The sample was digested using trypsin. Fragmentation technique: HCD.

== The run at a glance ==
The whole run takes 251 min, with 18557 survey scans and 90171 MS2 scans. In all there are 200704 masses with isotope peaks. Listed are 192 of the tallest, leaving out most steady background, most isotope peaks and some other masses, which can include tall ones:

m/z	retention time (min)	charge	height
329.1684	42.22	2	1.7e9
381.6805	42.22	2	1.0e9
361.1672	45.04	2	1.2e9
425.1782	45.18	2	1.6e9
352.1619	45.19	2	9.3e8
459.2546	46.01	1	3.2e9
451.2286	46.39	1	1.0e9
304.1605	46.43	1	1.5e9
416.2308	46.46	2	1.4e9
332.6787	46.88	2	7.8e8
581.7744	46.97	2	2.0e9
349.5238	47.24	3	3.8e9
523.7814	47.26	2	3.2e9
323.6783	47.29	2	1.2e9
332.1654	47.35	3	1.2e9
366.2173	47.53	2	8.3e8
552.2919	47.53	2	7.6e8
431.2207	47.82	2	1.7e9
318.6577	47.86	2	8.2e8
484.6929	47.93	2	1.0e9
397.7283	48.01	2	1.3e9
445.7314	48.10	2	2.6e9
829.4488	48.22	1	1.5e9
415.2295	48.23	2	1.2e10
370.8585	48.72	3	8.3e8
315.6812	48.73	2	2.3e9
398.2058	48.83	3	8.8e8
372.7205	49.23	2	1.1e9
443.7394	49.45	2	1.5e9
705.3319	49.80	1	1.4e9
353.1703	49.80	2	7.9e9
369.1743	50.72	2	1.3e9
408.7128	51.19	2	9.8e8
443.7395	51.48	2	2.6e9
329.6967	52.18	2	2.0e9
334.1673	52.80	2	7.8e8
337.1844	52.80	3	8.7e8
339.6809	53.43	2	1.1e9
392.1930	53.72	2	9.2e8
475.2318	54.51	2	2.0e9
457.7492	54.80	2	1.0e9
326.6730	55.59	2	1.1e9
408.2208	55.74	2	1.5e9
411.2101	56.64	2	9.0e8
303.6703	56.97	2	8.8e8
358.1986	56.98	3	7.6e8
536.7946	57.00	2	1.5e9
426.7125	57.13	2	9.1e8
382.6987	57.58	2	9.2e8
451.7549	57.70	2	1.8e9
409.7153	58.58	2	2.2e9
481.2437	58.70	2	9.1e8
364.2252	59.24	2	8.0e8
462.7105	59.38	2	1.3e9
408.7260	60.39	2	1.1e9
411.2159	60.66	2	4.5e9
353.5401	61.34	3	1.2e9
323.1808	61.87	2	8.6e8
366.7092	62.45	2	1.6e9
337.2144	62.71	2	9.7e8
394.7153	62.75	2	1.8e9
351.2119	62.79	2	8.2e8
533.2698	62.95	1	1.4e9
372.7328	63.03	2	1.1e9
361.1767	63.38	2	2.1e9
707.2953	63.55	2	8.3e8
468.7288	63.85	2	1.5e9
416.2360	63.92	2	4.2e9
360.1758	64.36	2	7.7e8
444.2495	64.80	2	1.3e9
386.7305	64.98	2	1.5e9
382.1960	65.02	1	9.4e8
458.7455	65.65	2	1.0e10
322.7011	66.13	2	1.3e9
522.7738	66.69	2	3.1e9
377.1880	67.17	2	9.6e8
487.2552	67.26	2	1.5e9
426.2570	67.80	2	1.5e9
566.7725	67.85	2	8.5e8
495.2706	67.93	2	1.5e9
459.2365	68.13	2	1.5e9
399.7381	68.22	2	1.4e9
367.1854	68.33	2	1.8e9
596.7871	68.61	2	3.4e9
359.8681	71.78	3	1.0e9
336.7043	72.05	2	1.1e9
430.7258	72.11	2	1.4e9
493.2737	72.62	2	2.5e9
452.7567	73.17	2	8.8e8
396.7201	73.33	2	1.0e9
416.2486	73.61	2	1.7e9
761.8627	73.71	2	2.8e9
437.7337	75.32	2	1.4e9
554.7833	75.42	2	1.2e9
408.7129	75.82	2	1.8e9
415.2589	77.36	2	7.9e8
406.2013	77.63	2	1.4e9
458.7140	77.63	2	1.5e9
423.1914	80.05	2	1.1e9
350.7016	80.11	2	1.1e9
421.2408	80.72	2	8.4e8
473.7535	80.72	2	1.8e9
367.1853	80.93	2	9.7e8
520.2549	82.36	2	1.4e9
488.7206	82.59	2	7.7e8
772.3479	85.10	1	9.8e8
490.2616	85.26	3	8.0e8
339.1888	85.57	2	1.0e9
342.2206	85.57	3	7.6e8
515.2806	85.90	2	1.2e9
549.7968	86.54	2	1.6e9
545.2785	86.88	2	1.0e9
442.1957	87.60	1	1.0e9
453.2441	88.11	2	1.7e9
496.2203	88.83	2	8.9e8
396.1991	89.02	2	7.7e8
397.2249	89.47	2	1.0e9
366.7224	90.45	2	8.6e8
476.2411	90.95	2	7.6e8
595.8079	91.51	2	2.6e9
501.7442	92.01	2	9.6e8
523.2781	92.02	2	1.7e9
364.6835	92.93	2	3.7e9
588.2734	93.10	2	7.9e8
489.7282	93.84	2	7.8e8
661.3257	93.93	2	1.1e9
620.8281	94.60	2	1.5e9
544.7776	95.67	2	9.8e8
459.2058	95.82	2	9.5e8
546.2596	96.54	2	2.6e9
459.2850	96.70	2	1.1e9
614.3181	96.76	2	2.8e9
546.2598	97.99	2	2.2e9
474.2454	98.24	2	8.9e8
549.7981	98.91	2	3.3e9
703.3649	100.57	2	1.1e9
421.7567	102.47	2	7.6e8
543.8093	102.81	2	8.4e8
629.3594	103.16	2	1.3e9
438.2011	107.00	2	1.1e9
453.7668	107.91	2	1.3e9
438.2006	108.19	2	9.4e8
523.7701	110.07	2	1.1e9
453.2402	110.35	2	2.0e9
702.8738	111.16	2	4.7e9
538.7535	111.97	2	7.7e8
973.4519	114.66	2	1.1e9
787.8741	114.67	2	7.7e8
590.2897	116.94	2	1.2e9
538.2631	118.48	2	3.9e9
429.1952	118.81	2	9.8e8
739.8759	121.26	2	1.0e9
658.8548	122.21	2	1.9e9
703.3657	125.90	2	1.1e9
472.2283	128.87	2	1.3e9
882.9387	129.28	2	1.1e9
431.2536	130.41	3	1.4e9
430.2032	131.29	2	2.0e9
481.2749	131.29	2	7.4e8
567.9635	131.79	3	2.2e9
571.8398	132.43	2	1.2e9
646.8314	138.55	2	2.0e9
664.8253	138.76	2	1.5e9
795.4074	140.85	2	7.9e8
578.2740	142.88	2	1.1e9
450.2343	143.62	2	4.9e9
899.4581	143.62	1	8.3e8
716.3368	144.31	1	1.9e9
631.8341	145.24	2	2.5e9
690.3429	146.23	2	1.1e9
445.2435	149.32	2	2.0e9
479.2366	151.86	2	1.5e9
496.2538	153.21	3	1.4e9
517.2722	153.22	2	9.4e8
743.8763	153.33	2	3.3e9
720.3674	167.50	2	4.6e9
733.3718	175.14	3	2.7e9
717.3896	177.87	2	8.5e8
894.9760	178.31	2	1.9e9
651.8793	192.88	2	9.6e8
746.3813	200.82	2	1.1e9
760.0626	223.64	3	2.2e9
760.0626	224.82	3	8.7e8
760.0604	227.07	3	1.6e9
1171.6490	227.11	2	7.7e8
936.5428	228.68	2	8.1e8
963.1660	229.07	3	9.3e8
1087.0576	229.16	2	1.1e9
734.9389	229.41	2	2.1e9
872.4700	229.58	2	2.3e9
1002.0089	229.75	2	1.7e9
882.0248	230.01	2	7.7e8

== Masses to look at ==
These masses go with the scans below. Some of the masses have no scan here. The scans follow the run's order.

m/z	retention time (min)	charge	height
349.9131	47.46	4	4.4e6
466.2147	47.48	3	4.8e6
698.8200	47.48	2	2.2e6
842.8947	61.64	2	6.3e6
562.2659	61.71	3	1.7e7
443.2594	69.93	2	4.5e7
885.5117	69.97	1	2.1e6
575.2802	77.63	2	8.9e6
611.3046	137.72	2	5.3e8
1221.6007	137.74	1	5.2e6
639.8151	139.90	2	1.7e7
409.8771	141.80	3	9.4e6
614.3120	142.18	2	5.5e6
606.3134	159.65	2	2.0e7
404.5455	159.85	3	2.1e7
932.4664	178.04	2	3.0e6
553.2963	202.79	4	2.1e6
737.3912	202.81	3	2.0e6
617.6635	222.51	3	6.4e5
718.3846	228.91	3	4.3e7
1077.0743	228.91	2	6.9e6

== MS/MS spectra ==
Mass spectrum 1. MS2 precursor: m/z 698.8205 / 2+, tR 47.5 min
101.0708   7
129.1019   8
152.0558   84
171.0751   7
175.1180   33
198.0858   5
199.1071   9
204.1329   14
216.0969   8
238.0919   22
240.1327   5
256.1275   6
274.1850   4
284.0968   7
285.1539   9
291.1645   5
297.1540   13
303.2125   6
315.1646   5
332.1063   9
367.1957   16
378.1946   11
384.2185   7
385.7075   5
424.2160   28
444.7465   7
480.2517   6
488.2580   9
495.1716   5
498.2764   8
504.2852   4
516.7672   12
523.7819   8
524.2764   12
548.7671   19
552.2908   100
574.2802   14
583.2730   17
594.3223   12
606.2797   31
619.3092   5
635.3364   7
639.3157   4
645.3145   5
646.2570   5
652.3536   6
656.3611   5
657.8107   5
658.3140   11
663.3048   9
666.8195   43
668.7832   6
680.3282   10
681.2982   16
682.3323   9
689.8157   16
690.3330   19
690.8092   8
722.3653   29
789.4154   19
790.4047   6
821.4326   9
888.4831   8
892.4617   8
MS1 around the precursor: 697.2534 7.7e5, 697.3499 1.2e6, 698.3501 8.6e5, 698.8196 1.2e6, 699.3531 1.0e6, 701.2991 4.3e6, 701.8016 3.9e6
Ions assigned: [(175.1180, "y1 +R"), (274.1850, "y2 +V"), (498.2764, "y4 +SH"), (635.3364, "y5 +H"), (722.3653, "y6 +S"), (821.4326, "y7 +V"), (892.4617, "y8 +A"), (548.7671, "y10^2+ +GM[+15.9949]"), (606.2797, "y11^2+ +N[+0.9840]"), (663.3048, "y12^2+ +N"), (516.7672, "y10-CH4SO^2+"), (574.2802, "y11-CH4SO^2+"), (666.8195, "prec-CH4SO^2+"), (689.8157, "prec-H2O^2+")]
Peptide matches:
1. ANN[+0.9840]GM[+15.9949]AVSHSHVR	almost certain

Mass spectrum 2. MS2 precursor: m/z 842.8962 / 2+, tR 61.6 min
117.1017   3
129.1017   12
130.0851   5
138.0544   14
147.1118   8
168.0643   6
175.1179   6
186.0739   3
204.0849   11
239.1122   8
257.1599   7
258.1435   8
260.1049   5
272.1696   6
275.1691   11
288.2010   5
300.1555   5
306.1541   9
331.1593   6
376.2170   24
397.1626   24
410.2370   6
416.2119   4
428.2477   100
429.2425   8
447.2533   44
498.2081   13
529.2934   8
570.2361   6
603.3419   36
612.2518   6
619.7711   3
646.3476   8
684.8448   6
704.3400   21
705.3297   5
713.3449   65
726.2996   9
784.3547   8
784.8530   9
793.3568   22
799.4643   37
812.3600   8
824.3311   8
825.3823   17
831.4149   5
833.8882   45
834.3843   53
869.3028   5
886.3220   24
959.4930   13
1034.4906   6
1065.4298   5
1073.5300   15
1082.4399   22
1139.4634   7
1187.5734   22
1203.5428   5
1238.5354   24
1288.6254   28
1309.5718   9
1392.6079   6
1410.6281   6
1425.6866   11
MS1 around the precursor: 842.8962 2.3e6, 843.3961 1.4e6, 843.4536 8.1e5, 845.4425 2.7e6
Ions assigned: [(147.1118, "y1 +K"), (275.1691, "y2 +Q"), (376.2170, "y3 +T"), (447.2533, "y4 +A"), (603.3419, "y6 +GV"), (799.4643, "y8 +PV"), (959.4930, "y9 +C[+57.0215]"), (1073.5300, "y10 +N"), (1187.5734, "y11 +N"), (1288.6254, "y12 +T"), (1425.6866, "y13 +H"), (713.3449, "y13^2+"), (793.3568, "y14^2+ +C[+57.0215]"), (260.1049, "b2 +VC[+57.0215]"), (397.1626, "b3 +H"), (498.2081, "b4 +T"), (612.2518, "b5 +N"), (726.2996, "b6 +N"), (886.3220, "b7 +C[+57.0215]"), (1082.4399, "b9 +PV"), (1139.4634, "b10 +G"), (570.2361, "b10^2+"), (1238.5354, "b11 +V"), (619.7711, "b11^2+"), (1309.5718, "b12 +A"), (1410.6281, "b13 +T"), (129.1017, "y1-H2O"), (130.0851, "y1-NH3"), (257.1599, "y2-H2O"), (258.1435, "y2-NH3"), (429.2425, "y4-H2O"), (529.2934, "y5-NH3"), (704.3400, "y13-H2O^2+"), (784.3547, "y14-H2O^2+"), (784.8530, "y14-NH3^2+"), (869.3028, "b7-NH3"), (1065.4298, "b9-NH3"), (1392.6079, "b13-H2O"), (833.8882, "prec-H2O^2+"), (834.3843, "prec-NH3^2+"), (239.1122, "int(HT)")]
Peptide matches:
1. VC[+57.0215]HTNNC[+57.0215]PVGVATQK	almost certain

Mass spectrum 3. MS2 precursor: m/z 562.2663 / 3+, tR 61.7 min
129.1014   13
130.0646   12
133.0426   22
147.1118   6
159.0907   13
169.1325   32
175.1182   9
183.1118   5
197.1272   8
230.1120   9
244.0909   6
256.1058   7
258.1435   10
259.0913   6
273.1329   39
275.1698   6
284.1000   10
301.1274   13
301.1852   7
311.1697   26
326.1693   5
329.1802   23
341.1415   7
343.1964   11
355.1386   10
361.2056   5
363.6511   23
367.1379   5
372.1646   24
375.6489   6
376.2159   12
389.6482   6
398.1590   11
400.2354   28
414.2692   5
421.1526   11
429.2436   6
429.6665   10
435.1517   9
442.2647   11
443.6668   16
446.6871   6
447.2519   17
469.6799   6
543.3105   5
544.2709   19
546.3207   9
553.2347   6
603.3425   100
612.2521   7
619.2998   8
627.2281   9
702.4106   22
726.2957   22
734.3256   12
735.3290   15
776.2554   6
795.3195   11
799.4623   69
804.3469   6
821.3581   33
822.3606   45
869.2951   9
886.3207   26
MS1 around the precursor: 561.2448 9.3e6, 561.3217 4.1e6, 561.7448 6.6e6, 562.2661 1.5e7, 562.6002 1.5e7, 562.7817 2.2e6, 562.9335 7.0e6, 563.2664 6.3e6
The same neutral mass as scan 2, in a different charge state and at about the same time. Recurring here: that scan's b6, b7, y1, y2, y3, y4, y6 and y8.
Ions assigned: [(147.1118, "y1 +K"), (275.1698, "y2 +Q"), (376.2159, "y3 +T"), (447.2519, "y4 +A"), (546.3207, "y5 +V"), (603.3425, "y6 +G"), (702.4106, "y7 +V"), (799.4623, "y8 +P"), (400.2354, "y8^2+"), (612.2521, "b5"), (726.2957, "b6 +N"), (363.6511, "b6^2+"), (886.3207, "b7 +C[+57.0215]"), (443.6668, "b7^2+"), (129.1014, "y1-H2O"), (258.1435, "y2-NH3"), (429.2436, "y4-H2O"), (343.1964, "y7-NH3^2+"), (355.1386, "b6-NH3^2+"), (869.2951, "b7-NH3"), (435.1517, "b7-NH3^2+"), (169.1325, "int(PV-CO)"), (197.1272, "int(PV)"), (230.1120, "int(TQ)"), (329.1802, "int(GVAT)"), (133.0426, "Imm-C(cam)")]
Peptide matches:
1. VC[+57.0215]HTNNC[+57.0215]PVGVATQK	almost certain

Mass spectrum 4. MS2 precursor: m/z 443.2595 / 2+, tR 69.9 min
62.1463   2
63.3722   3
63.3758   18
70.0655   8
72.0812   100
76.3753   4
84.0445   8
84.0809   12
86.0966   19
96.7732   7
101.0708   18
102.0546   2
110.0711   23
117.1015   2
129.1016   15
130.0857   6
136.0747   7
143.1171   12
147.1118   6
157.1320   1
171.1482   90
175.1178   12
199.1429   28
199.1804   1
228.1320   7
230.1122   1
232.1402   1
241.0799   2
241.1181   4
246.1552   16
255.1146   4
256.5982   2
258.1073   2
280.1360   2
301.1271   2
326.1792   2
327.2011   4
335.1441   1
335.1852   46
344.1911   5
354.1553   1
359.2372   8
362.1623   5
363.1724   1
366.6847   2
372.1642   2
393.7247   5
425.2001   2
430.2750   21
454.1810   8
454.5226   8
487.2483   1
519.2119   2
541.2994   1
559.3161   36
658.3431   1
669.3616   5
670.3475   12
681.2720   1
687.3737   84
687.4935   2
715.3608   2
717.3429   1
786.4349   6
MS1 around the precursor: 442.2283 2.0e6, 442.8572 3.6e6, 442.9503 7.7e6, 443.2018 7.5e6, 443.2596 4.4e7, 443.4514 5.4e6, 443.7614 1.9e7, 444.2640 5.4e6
Ions assigned: [(175.1178, "y1 +R"), (246.1552, "y2 +A"), (359.2372, "y3 +L"), (430.2750, "y4 +A"), (559.3161, "y5 +E"), (687.3737, "y6 +Q"), (344.1911, "y6^2+"), (786.4349, "y7 +V"), (393.7247, "y7^2+"), (199.1429, "b2 +VV"), (327.2011, "b3 +Q"), (669.3616, "y6-H2O"), (670.3475, "y6-NH3"), (335.1852, "y6-H2O^2+"), (171.1482, "a2"), (228.1320, "int(VQ)"), (230.1122, "int(QE-CO)"), (258.1073, "int(QE)"), (72.0812, "Imm-V"), (84.0445, "Imm-E-H2O"), (86.0966, "Imm-L/I"), (101.0708, "Imm-Q"), (102.0546, "Imm-E")]
Peptide matches:
1. VVQEALAR	almost certain

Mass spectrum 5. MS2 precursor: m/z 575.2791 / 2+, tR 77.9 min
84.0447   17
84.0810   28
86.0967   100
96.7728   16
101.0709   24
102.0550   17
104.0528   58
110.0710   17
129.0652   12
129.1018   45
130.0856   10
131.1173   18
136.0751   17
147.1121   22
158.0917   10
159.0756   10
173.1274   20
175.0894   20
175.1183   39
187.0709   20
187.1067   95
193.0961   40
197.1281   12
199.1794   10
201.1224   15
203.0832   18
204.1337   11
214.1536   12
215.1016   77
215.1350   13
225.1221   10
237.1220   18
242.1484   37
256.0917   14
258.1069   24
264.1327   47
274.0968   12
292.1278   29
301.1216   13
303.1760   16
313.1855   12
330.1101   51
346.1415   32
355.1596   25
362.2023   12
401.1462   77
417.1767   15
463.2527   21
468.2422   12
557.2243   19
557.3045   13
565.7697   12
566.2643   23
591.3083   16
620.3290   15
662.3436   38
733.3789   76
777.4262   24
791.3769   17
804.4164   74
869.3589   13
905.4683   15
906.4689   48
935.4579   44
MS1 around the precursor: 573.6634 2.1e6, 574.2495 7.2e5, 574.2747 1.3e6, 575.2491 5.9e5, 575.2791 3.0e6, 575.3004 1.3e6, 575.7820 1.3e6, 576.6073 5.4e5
Ions assigned: [(147.1121, "y1 +K"), (204.1337, "y2 +G"), (362.2023, "y4 +GT"), (463.2527, "y5 +T"), (591.3083, "y6 +Q"), (662.3436, "y7 +A"), (733.3789, "y8 +A"), (804.4164, "y9 +A"), (935.4579, "y10 +M"), (215.1016, "b2 +DV"), (346.1415, "b3 +M"), (417.1767, "b4 +A"), (129.1018, "y1-H2O"), (130.0856, "y1-NH3"), (187.1067, "a2"), (84.0447, "Imm-Q-NH3"), (84.0810, "Imm-K-NH3"), (101.0709, "Imm-Q"), (104.0528, "Imm-M")]
Peptide matches:
1. DVMAAAQTGTGK	almost certain

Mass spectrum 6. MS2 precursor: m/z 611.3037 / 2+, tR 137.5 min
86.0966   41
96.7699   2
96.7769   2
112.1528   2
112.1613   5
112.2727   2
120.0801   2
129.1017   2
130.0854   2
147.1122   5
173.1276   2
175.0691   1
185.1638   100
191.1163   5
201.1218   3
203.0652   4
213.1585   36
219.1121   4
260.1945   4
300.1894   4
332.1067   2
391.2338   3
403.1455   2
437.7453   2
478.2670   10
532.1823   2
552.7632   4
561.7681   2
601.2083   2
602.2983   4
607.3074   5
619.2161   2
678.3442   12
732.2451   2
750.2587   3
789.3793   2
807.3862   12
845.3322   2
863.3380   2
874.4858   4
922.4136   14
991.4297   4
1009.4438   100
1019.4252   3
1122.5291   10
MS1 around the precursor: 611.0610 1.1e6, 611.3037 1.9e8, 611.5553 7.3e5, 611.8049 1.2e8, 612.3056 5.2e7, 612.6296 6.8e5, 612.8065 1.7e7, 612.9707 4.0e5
Ions assigned: [(147.1122, "y1 +K"), (260.1945, "y2 +L"), (391.2338, "y3 +M"), (678.3442, "y6 +SEA"), (807.3862, "y7 +E"), (922.4136, "y8 +D"), (1009.4438, "y9 +S"), (1122.5291, "y10 +L"), (561.7681, "y10^2+"), (213.1585, "b2 +VL"), (300.1894, "b3 +S"), (129.1017, "y1-H2O"), (130.0854, "y1-NH3"), (789.3793, "y7-H2O"), (991.4297, "y9-H2O"), (552.7632, "y10-H2O^2+"), (185.1638, "a2"), (602.2983, "prec-H2O^2+"), (173.1276, "int(LS-CO)"), (175.0691, "int(SD-CO)"), (201.1218, "int(LS)"), (203.0652, "int(SD)"), (332.1067, "int(SDE)"), (86.0966, "Imm-L/I")]
Peptide matches:
1. VLSDESEAMLK	almost certain

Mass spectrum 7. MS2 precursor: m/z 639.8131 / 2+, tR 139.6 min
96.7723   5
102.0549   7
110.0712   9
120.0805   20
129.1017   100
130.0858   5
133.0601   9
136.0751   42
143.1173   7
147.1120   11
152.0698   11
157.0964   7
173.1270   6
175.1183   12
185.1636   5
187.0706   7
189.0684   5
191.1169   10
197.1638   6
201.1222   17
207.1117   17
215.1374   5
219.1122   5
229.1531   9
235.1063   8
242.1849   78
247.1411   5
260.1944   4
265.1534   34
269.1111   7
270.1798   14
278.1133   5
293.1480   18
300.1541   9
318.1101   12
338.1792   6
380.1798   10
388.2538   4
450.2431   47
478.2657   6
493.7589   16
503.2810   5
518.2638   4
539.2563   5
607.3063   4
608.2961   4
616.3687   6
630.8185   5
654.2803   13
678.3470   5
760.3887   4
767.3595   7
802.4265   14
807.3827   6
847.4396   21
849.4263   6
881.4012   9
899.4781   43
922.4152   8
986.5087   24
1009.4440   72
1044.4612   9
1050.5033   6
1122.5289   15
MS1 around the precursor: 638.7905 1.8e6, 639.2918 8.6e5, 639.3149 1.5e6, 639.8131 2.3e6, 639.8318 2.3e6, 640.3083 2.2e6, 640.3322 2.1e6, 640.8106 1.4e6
Compared with scan 6, the neutral mass is about 57.02 Da heavier. The peaks in common include scan 6's y1, y2, y6, y7, y8, y9 and y10. Shifted by that mass: scan 6's b2 to 270.1798.
Ions assigned: [(147.1120, "y1 +K"), (260.1944, "y2 +L"), (678.3470, "y6"), (807.3827, "y7 +E"), (922.4152, "y8 +D"), (1009.4440, "y9 +S"), (1122.5289, "y10 +L"), (157.0964, "b1 +[+57.0215]-V"), (270.1798, "b2 +L"), (130.0858, "y1-NH3"), (129.1017, "a1"), (242.1849, "a2"), (102.0549, "Imm-E")]
Peptide matches:
1. [+57.0215]-VLSDESEAMLK	highly likely

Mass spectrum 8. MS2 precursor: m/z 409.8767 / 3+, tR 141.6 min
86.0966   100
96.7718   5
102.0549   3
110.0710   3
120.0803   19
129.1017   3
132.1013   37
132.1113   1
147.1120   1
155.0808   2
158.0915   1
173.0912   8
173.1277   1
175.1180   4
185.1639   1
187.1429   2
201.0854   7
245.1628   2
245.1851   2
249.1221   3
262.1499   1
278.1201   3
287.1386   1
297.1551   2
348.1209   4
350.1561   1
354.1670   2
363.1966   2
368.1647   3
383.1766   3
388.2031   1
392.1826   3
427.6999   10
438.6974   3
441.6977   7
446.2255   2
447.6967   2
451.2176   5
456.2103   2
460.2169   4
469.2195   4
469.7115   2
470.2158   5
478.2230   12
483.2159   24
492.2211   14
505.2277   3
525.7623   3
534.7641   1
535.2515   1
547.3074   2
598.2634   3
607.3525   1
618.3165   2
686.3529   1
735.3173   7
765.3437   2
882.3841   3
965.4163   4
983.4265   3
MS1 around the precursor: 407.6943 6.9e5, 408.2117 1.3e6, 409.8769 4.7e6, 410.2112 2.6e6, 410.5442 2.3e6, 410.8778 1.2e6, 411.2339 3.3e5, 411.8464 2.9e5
Ions assigned: [(132.1013, "y1 +L"), (245.1851, "y2 +I"), (201.0854, "b2 +AE"), (348.1209, "b3 +M[+15.9949]"), (598.2634, "b5 +LH"), (735.3173, "b6 +H"), (368.1647, "b6^2+"), (882.3841, "b7 +F"), (441.6977, "b7^2+"), (983.4265, "b8 +T"), (492.2211, "b8^2+"), (965.4163, "b8-H2O"), (483.2159, "b8-H2O^2+"), (173.0912, "a2"), (249.1221, "int(FT)"), (86.0966, "Imm-L/I"), (102.0549, "Imm-E"), (110.0710, "Imm-H"), (120.0803, "Imm-F")]
Peptide matches:
1. AEM[+15.9949]LHHFTIL	almost certain

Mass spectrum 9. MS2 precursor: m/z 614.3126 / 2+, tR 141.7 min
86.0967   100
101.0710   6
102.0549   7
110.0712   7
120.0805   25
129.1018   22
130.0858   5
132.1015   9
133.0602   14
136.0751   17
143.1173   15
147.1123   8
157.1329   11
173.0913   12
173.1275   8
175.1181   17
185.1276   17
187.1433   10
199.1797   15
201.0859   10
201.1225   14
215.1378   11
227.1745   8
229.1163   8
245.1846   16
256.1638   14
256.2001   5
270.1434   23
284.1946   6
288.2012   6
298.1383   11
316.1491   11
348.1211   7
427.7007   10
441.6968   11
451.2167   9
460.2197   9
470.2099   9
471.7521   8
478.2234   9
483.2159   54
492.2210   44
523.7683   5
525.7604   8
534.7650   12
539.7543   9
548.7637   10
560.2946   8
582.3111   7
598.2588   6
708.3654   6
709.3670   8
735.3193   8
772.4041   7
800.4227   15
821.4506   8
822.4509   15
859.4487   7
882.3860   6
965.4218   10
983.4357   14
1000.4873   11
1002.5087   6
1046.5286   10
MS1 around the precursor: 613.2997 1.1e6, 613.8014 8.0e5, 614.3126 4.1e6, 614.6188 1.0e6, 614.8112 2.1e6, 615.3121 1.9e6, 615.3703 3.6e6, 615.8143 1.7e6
The same neutral mass as scan 8, at another charge and at about the same time. The peaks in common include scan 8's b5, b6, b7, b7^2+, b8, b8^2+, y1 and y2.
Ions assigned: [(132.1015, "y1 +L"), (245.1846, "y2 +I"), (201.0859, "b2 +AE"), (348.1211, "b3 +M[+15.9949]"), (598.2588, "b5 +LH"), (735.3193, "b6 +H"), (882.3860, "b7 +F"), (441.6968, "b7^2+"), (983.4357, "b8 +T"), (492.2210, "b8^2+"), (548.7637, "b9^2+ +I"), (227.1745, "y2-H2O"), (965.4218, "b8-H2O"), (483.2159, "b8-H2O^2+"), (539.7543, "b9-H2O^2+"), (173.0913, "a2"), (582.3111, "prec-CH4SO^2+"), (187.1433, "int(TI-CO)"), (215.1378, "int(TI)"), (86.0967, "Imm-L/I"), (102.0549, "Imm-E"), (110.0712, "Imm-H"), (120.0805, "Imm-F")]
Peptide matches:
1. AEM[+15.9949]LHHFTIL	almost certain

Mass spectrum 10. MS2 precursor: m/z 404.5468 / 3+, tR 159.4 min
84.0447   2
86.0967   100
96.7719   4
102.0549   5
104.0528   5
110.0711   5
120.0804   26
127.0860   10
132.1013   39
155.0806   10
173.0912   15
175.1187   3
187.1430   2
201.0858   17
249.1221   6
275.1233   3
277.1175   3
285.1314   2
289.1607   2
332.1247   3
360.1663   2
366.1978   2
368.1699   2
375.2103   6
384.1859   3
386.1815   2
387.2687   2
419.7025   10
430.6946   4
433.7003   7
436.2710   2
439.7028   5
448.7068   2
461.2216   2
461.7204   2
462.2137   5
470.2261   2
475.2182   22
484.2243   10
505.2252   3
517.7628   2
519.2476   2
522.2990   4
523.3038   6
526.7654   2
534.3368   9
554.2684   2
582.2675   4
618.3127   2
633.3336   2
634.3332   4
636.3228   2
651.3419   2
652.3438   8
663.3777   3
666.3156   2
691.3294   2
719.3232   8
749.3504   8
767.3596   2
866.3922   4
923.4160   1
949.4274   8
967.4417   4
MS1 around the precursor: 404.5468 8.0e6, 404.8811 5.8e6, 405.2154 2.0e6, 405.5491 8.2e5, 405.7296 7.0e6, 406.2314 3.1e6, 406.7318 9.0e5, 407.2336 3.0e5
Compared with scan 8, this peptide measures about 15.99 Da lighter. Shared peaks include scan 8's b2 and y1. Moved by the same mass, divided by the ion's charge: scan 8's b3 to 332.1247, b5 to 582.2675, b6 to 719.3232, b6^2+ to 360.1663, b7 to 866.3922.
Ions assigned: [(132.1013, "y1 +L"), (201.0858, "b2 +AE"), (332.1247, "b3 +M"), (582.2675, "b5 +LH"), (719.3232, "b6 +H"), (360.1663, "b6^2+"), (866.3922, "b7 +F"), (433.7003, "b7^2+"), (967.4417, "b8 +T"), (484.2243, "b8^2+"), (375.2103, "y6-H2O^2+"), (949.4274, "b8-H2O"), (475.2182, "b8-H2O^2+"), (173.0912, "a2"), (554.2684, "a5"), (691.3294, "a6"), (249.1221, "int(FT)"), (275.1233, "int(HH)"), (285.1314, "int(HF)"), (368.1699, "int(HFT-H2O)"), (386.1815, "int(HFT)"), (519.2476, "int(MLHH)"), (84.0447, "Imm-E-H2O"), (86.0967, "Imm-L/I"), (102.0549, "Imm-E"), (104.0528, "Imm-M"), (110.0711, "Imm-H"), (120.0804, "Imm-F")]
Peptide matches:
1. AEMLHHFTIL	almost certain

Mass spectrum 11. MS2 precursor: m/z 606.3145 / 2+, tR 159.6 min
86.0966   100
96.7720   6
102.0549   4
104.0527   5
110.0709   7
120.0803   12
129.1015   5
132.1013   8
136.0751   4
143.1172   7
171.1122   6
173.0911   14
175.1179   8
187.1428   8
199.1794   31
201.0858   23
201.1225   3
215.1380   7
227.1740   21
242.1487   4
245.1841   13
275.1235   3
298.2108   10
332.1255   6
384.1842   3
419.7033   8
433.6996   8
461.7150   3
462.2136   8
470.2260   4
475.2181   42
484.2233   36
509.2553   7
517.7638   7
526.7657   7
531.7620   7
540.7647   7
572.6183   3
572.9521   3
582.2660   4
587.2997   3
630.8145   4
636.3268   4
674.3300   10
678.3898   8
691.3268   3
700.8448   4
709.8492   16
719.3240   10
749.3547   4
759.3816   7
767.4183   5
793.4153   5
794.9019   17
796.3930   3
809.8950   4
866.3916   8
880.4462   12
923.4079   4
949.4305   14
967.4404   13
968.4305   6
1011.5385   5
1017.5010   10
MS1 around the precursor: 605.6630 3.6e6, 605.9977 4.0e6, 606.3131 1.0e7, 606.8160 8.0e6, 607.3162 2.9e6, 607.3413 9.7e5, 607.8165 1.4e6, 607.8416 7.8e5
Same neutral mass as scan 10, at another charge and at about the same time. Shared peaks include scan 10's b3, b5, b6, b7, b7^2+, b8, b8^2+ and y1.
Ions assigned: [(132.1013, "y1 +L"), (245.1841, "y2 +I"), (767.4183, "y6"), (1011.5385, "y8 +ML"), (201.0858, "b2 +AE"), (332.1255, "b3 +M"), (582.2660, "b5 +LH"), (719.3240, "b6 +H"), (866.3916, "b7 +F"), (433.6996, "b7^2+"), (967.4404, "b8 +T"), (484.2233, "b8^2+"), (540.7647, "b9^2+ +I"), (227.1740, "y2-H2O"), (949.4305, "b8-H2O"), (475.2181, "b8-H2O^2+"), (531.7620, "b9-H2O^2+"), (173.0911, "a2"), (691.3268, "a6"), (187.1428, "int(TI-CO)"), (215.1380, "int(TI)"), (275.1235, "int(HH)"), (86.0966, "Imm-L/I"), (102.0549, "Imm-E"), (104.0527, "Imm-M"), (110.0709, "Imm-H"), (120.0803, "Imm-F")]
Peptide matches:
1. AEMLHHFTIL	almost certain

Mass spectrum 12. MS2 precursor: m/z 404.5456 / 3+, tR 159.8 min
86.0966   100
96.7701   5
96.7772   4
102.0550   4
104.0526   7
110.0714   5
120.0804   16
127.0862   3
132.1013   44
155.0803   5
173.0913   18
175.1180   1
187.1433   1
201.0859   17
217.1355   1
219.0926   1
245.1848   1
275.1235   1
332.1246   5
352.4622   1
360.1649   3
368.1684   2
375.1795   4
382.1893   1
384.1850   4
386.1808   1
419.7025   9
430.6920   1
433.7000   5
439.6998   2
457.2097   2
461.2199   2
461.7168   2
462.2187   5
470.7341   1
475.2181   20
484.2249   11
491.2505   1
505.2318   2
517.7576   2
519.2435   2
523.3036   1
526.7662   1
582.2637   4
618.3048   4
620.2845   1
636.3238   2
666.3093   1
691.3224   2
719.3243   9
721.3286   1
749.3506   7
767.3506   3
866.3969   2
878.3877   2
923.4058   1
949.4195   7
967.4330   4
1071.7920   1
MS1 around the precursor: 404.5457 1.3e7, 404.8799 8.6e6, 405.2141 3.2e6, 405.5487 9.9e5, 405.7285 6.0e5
Same neutral mass as scan 11, at another charge and at about the same time. Recurring here: scan 11's b5, b6, b7, b7^2+, b8, b8^2+, y1 and y2.
Ions assigned: [(132.1013, "y1 +L"), (245.1848, "y2 +I"), (201.0859, "b2 +AE"), (332.1246, "b3 +M"), (582.2637, "b5 +LH"), (719.3243, "b6 +H"), (360.1649, "b6^2+"), (866.3969, "b7 +F"), (433.7000, "b7^2+"), (967.4330, "b8 +T"), (484.2249, "b8^2+"), (949.4195, "b8-H2O"), (475.2181, "b8-H2O^2+"), (173.0913, "a2"), (275.1235, "int(HH)"), (368.1684, "int(HFT-H2O)"), (382.1893, "int(MLH)"), (386.1808, "int(HFT)"), (519.2435, "int(MLHH)"), (86.0966, "Imm-L/I"), (102.0550, "Imm-E"), (104.0526, "Imm-M"), (110.0714, "Imm-H"), (120.0804, "Imm-F")]
Peptide matches:
1. AEMLHHFTIL	almost certain

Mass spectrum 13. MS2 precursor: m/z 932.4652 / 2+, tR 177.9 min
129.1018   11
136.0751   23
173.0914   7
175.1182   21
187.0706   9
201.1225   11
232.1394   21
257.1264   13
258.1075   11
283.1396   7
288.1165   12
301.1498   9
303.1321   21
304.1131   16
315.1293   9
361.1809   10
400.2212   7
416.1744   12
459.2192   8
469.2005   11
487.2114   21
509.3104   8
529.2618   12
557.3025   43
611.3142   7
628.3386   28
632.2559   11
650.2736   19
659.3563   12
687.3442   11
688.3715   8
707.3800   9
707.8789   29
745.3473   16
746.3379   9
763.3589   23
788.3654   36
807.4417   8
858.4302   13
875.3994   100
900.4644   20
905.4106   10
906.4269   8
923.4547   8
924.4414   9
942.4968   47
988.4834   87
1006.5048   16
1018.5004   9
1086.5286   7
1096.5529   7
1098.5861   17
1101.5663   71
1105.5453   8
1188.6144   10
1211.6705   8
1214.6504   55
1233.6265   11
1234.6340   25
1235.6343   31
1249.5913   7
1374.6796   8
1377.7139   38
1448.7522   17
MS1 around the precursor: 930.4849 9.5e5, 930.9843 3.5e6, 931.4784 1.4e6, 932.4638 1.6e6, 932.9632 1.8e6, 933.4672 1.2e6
Ions assigned: [(175.1182, "y1 +R"), (232.1394, "y2 +G"), (361.1809, "y3 +E"), (557.3025, "y5 +PV"), (628.3386, "y6 +A"), (788.3654, "y7 +C[+57.0215]"), (875.3994, "y8 +S"), (988.4834, "y9 +L"), (1101.5663, "y10 +L"), (1214.6504, "y11 +L"), (1377.7139, "y12 +Y"), (1448.7522, "y13 +A"), (288.1165, "b3 +TGE"), (416.1744, "b4 +Q"), (487.2114, "b5 +A"), (650.2736, "b6 +Y"), (763.3589, "b7 +L"), (611.3142, "y6-NH3"), (469.2005, "b5-H2O"), (745.3473, "b7-H2O"), (746.3379, "b7-NH3"), (858.4302, "b8-H2O"), (459.2192, "a5"), (923.4547, "prec-H2O^2+"), (187.0706, "int(GE)"), (201.1225, "int(LS)"), (258.1075, "int(EQ)"), (315.1293, "int(GEQ)"), (136.0751, "Imm-Y")]
Peptide matches:
1. TGEQAYLLLSC[+57.0215]APVEGR	almost certain

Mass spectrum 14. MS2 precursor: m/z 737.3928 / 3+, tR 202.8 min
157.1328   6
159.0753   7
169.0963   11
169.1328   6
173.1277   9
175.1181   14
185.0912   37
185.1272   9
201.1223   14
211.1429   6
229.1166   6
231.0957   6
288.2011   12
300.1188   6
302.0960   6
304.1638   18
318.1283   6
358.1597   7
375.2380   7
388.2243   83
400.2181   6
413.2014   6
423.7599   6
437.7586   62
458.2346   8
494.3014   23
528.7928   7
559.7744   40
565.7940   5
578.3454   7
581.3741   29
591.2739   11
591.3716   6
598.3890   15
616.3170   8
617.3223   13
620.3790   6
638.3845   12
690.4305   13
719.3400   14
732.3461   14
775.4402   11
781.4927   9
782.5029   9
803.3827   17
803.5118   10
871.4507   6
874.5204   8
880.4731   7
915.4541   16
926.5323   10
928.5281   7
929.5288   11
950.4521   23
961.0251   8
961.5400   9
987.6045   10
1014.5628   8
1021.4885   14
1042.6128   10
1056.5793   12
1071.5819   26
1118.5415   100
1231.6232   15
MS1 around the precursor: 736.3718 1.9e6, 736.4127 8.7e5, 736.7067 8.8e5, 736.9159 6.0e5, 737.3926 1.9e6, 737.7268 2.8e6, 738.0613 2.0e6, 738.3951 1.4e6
Ions assigned: [(175.1181, "y1 +R"), (288.2011, "y2 +L"), (617.3223, "y5 +EAE"), (732.3461, "y6 +D"), (803.3827, "y7 +A"), (950.4521, "y8 +F"), (1021.4885, "y9 +A"), (1118.5415, "y10 +P"), (559.7744, "y10^2+"), (1231.6232, "y11 +L"), (616.3170, "y11^2+"), (961.0251, "y17^2+"), (159.0753, "b1 +[+57.0215]-T"), (880.4731, "b7"), (400.2181, "y3-NH3")]
Peptide matches:
1. [+57.0215]-TMLNLLHVLPAFADEAELR	highly likely

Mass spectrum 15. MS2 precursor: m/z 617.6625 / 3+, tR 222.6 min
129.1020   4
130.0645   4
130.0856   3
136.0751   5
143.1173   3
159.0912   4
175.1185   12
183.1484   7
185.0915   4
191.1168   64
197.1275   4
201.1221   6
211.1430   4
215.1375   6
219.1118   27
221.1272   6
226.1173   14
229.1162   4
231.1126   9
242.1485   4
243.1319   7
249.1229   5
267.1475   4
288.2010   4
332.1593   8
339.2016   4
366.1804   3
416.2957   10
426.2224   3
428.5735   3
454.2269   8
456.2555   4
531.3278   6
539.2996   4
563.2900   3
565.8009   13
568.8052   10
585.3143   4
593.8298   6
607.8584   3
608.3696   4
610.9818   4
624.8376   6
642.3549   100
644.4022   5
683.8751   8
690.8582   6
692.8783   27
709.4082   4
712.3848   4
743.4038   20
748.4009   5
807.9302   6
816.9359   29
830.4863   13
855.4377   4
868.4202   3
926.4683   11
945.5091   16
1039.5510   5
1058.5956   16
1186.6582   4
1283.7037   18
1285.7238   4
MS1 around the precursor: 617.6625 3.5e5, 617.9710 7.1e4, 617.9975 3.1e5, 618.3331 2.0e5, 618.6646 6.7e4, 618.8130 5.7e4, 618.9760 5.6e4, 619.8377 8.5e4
Ions assigned: [(175.1185, "y1 +R"), (288.2010, "y2 +L"), (416.2957, "y3 +K"), (531.3278, "y4 +D"), (644.4022, "y5 +I"), (830.4863, "y6 +W"), (945.5091, "y7 +D"), (1058.5956, "y8 +L"), (1186.6582, "y9 +Q"), (593.8298, "y9^2+"), (1283.7037, "y10 +P"), (642.3549, "y10^2+"), (692.8783, "y11^2+ +T"), (743.4038, "y12^2+ +T"), (816.9359, "y13^2+ +F"), (219.1118, "b2 +AF"), (366.1804, "b3 +F"), (585.3143, "y9-NH3^2+"), (683.8751, "y11-H2O^2+"), (807.9302, "y13-H2O^2+"), (191.1168, "a2"), (201.1221, "int(LD-CO)"), (221.1272, "int(FT-CO)"), (226.1173, "int(PQ)"), (229.1162, "int(LD)"), (231.1126, "int(FT-H2O)"), (242.1485, "int(QL)"), (249.1229, "int(FT)"), (339.2016, "int(PQL)"), (454.2269, "int(PQLD)"), (159.0912, "Imm-W")]
Peptide matches:
1. AFFTTPQLDWIDKLR	almost certain

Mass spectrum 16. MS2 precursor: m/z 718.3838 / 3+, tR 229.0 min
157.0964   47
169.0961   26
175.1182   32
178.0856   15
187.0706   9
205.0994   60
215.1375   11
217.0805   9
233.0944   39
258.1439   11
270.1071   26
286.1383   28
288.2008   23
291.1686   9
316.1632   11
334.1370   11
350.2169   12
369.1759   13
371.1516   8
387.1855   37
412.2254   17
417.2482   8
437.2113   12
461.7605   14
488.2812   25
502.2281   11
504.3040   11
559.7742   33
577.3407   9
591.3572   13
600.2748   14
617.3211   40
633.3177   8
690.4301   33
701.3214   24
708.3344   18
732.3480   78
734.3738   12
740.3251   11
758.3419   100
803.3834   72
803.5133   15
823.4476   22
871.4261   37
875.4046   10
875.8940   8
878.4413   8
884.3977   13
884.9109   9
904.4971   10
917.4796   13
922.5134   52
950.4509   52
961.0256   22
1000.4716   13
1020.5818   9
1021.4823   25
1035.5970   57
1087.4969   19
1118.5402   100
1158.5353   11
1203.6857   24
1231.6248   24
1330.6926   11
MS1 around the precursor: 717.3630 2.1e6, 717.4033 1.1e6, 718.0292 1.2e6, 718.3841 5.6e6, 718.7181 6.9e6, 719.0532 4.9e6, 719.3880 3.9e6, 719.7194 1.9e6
Against scan 14, this peptide measures about 57.03 Da lighter. The peaks in common include that scan's y6, y7, y8, y9, y10, y10^2+, y11 and y17^2+. Moved by the same mass: that scan's b7 to 823.4476.
Ions assigned: [(175.1182, "y1 +R"), (288.2008, "y2 +L"), (488.2812, "y4 +AE"), (617.3211, "y5 +E"), (732.3480, "y6 +D"), (803.3834, "y7 +A"), (950.4509, "y8 +F"), (1021.4823, "y9 +A"), (1118.5402, "y10 +P"), (559.7742, "y10^2+"), (1231.6248, "y11 +L"), (1330.6926, "y12 +V"), (734.3738, "y13^2+ +H"), (961.0256, "y17^2+"), (233.0944, "b2 +TM"), (823.4476, "b7"), (412.2254, "b7^2+"), (922.5134, "b8 +V"), (461.7605, "b8^2+"), (1035.5970, "b9 +L"), (1203.6857, "b11 +PA"), (205.0994, "a2"), (169.0961, "int(PA)"), (187.0706, "int(AD)"), (316.1632, "int(PAF)"), (334.1370, "int(FAD)"), (350.2169, "int(LHV)"), (502.2281, "int(PAFAD)")]
Peptide matches:
1. TMLNLLHVLPAFADEAELR	almost certain

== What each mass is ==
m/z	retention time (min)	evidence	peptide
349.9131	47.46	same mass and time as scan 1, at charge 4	ANN[+0.9840]GM[+15.9949]AVSHSHVR
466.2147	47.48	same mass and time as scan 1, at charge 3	ANN[+0.9840]GM[+15.9949]AVSHSHVR
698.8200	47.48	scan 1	ANN[+0.9840]GM[+15.9949]AVSHSHVR
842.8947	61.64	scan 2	VC[+57.0215]HTNNC[+57.0215]PVGVATQK
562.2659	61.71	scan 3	VC[+57.0215]HTNNC[+57.0215]PVGVATQK
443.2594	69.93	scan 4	VVQEALAR
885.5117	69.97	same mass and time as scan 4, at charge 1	VVQEALAR
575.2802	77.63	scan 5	DVMAAAQTGTGK
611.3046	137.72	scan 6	VLSDESEAMLK
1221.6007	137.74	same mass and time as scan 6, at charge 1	VLSDESEAMLK
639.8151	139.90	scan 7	[+57.0215]-VLSDESEAMLK
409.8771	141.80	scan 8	AEM[+15.9949]LHHFTIL
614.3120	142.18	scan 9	AEM[+15.9949]LHHFTIL
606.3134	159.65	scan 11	AEMLHHFTIL
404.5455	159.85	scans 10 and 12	AEMLHHFTIL
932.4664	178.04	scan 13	TGEQAYLLLSC[+57.0215]APVEGR
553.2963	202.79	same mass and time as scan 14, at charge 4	[+57.0215]-TMLNLLHVLPAFADEAELR
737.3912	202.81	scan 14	[+57.0215]-TMLNLLHVLPAFADEAELR
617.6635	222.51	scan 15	AFFTTPQLDWIDKLR
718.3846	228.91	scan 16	TMLNLLHVLPAFADEAELR
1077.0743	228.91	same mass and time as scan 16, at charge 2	TMLNLLHVLPAFADEAELR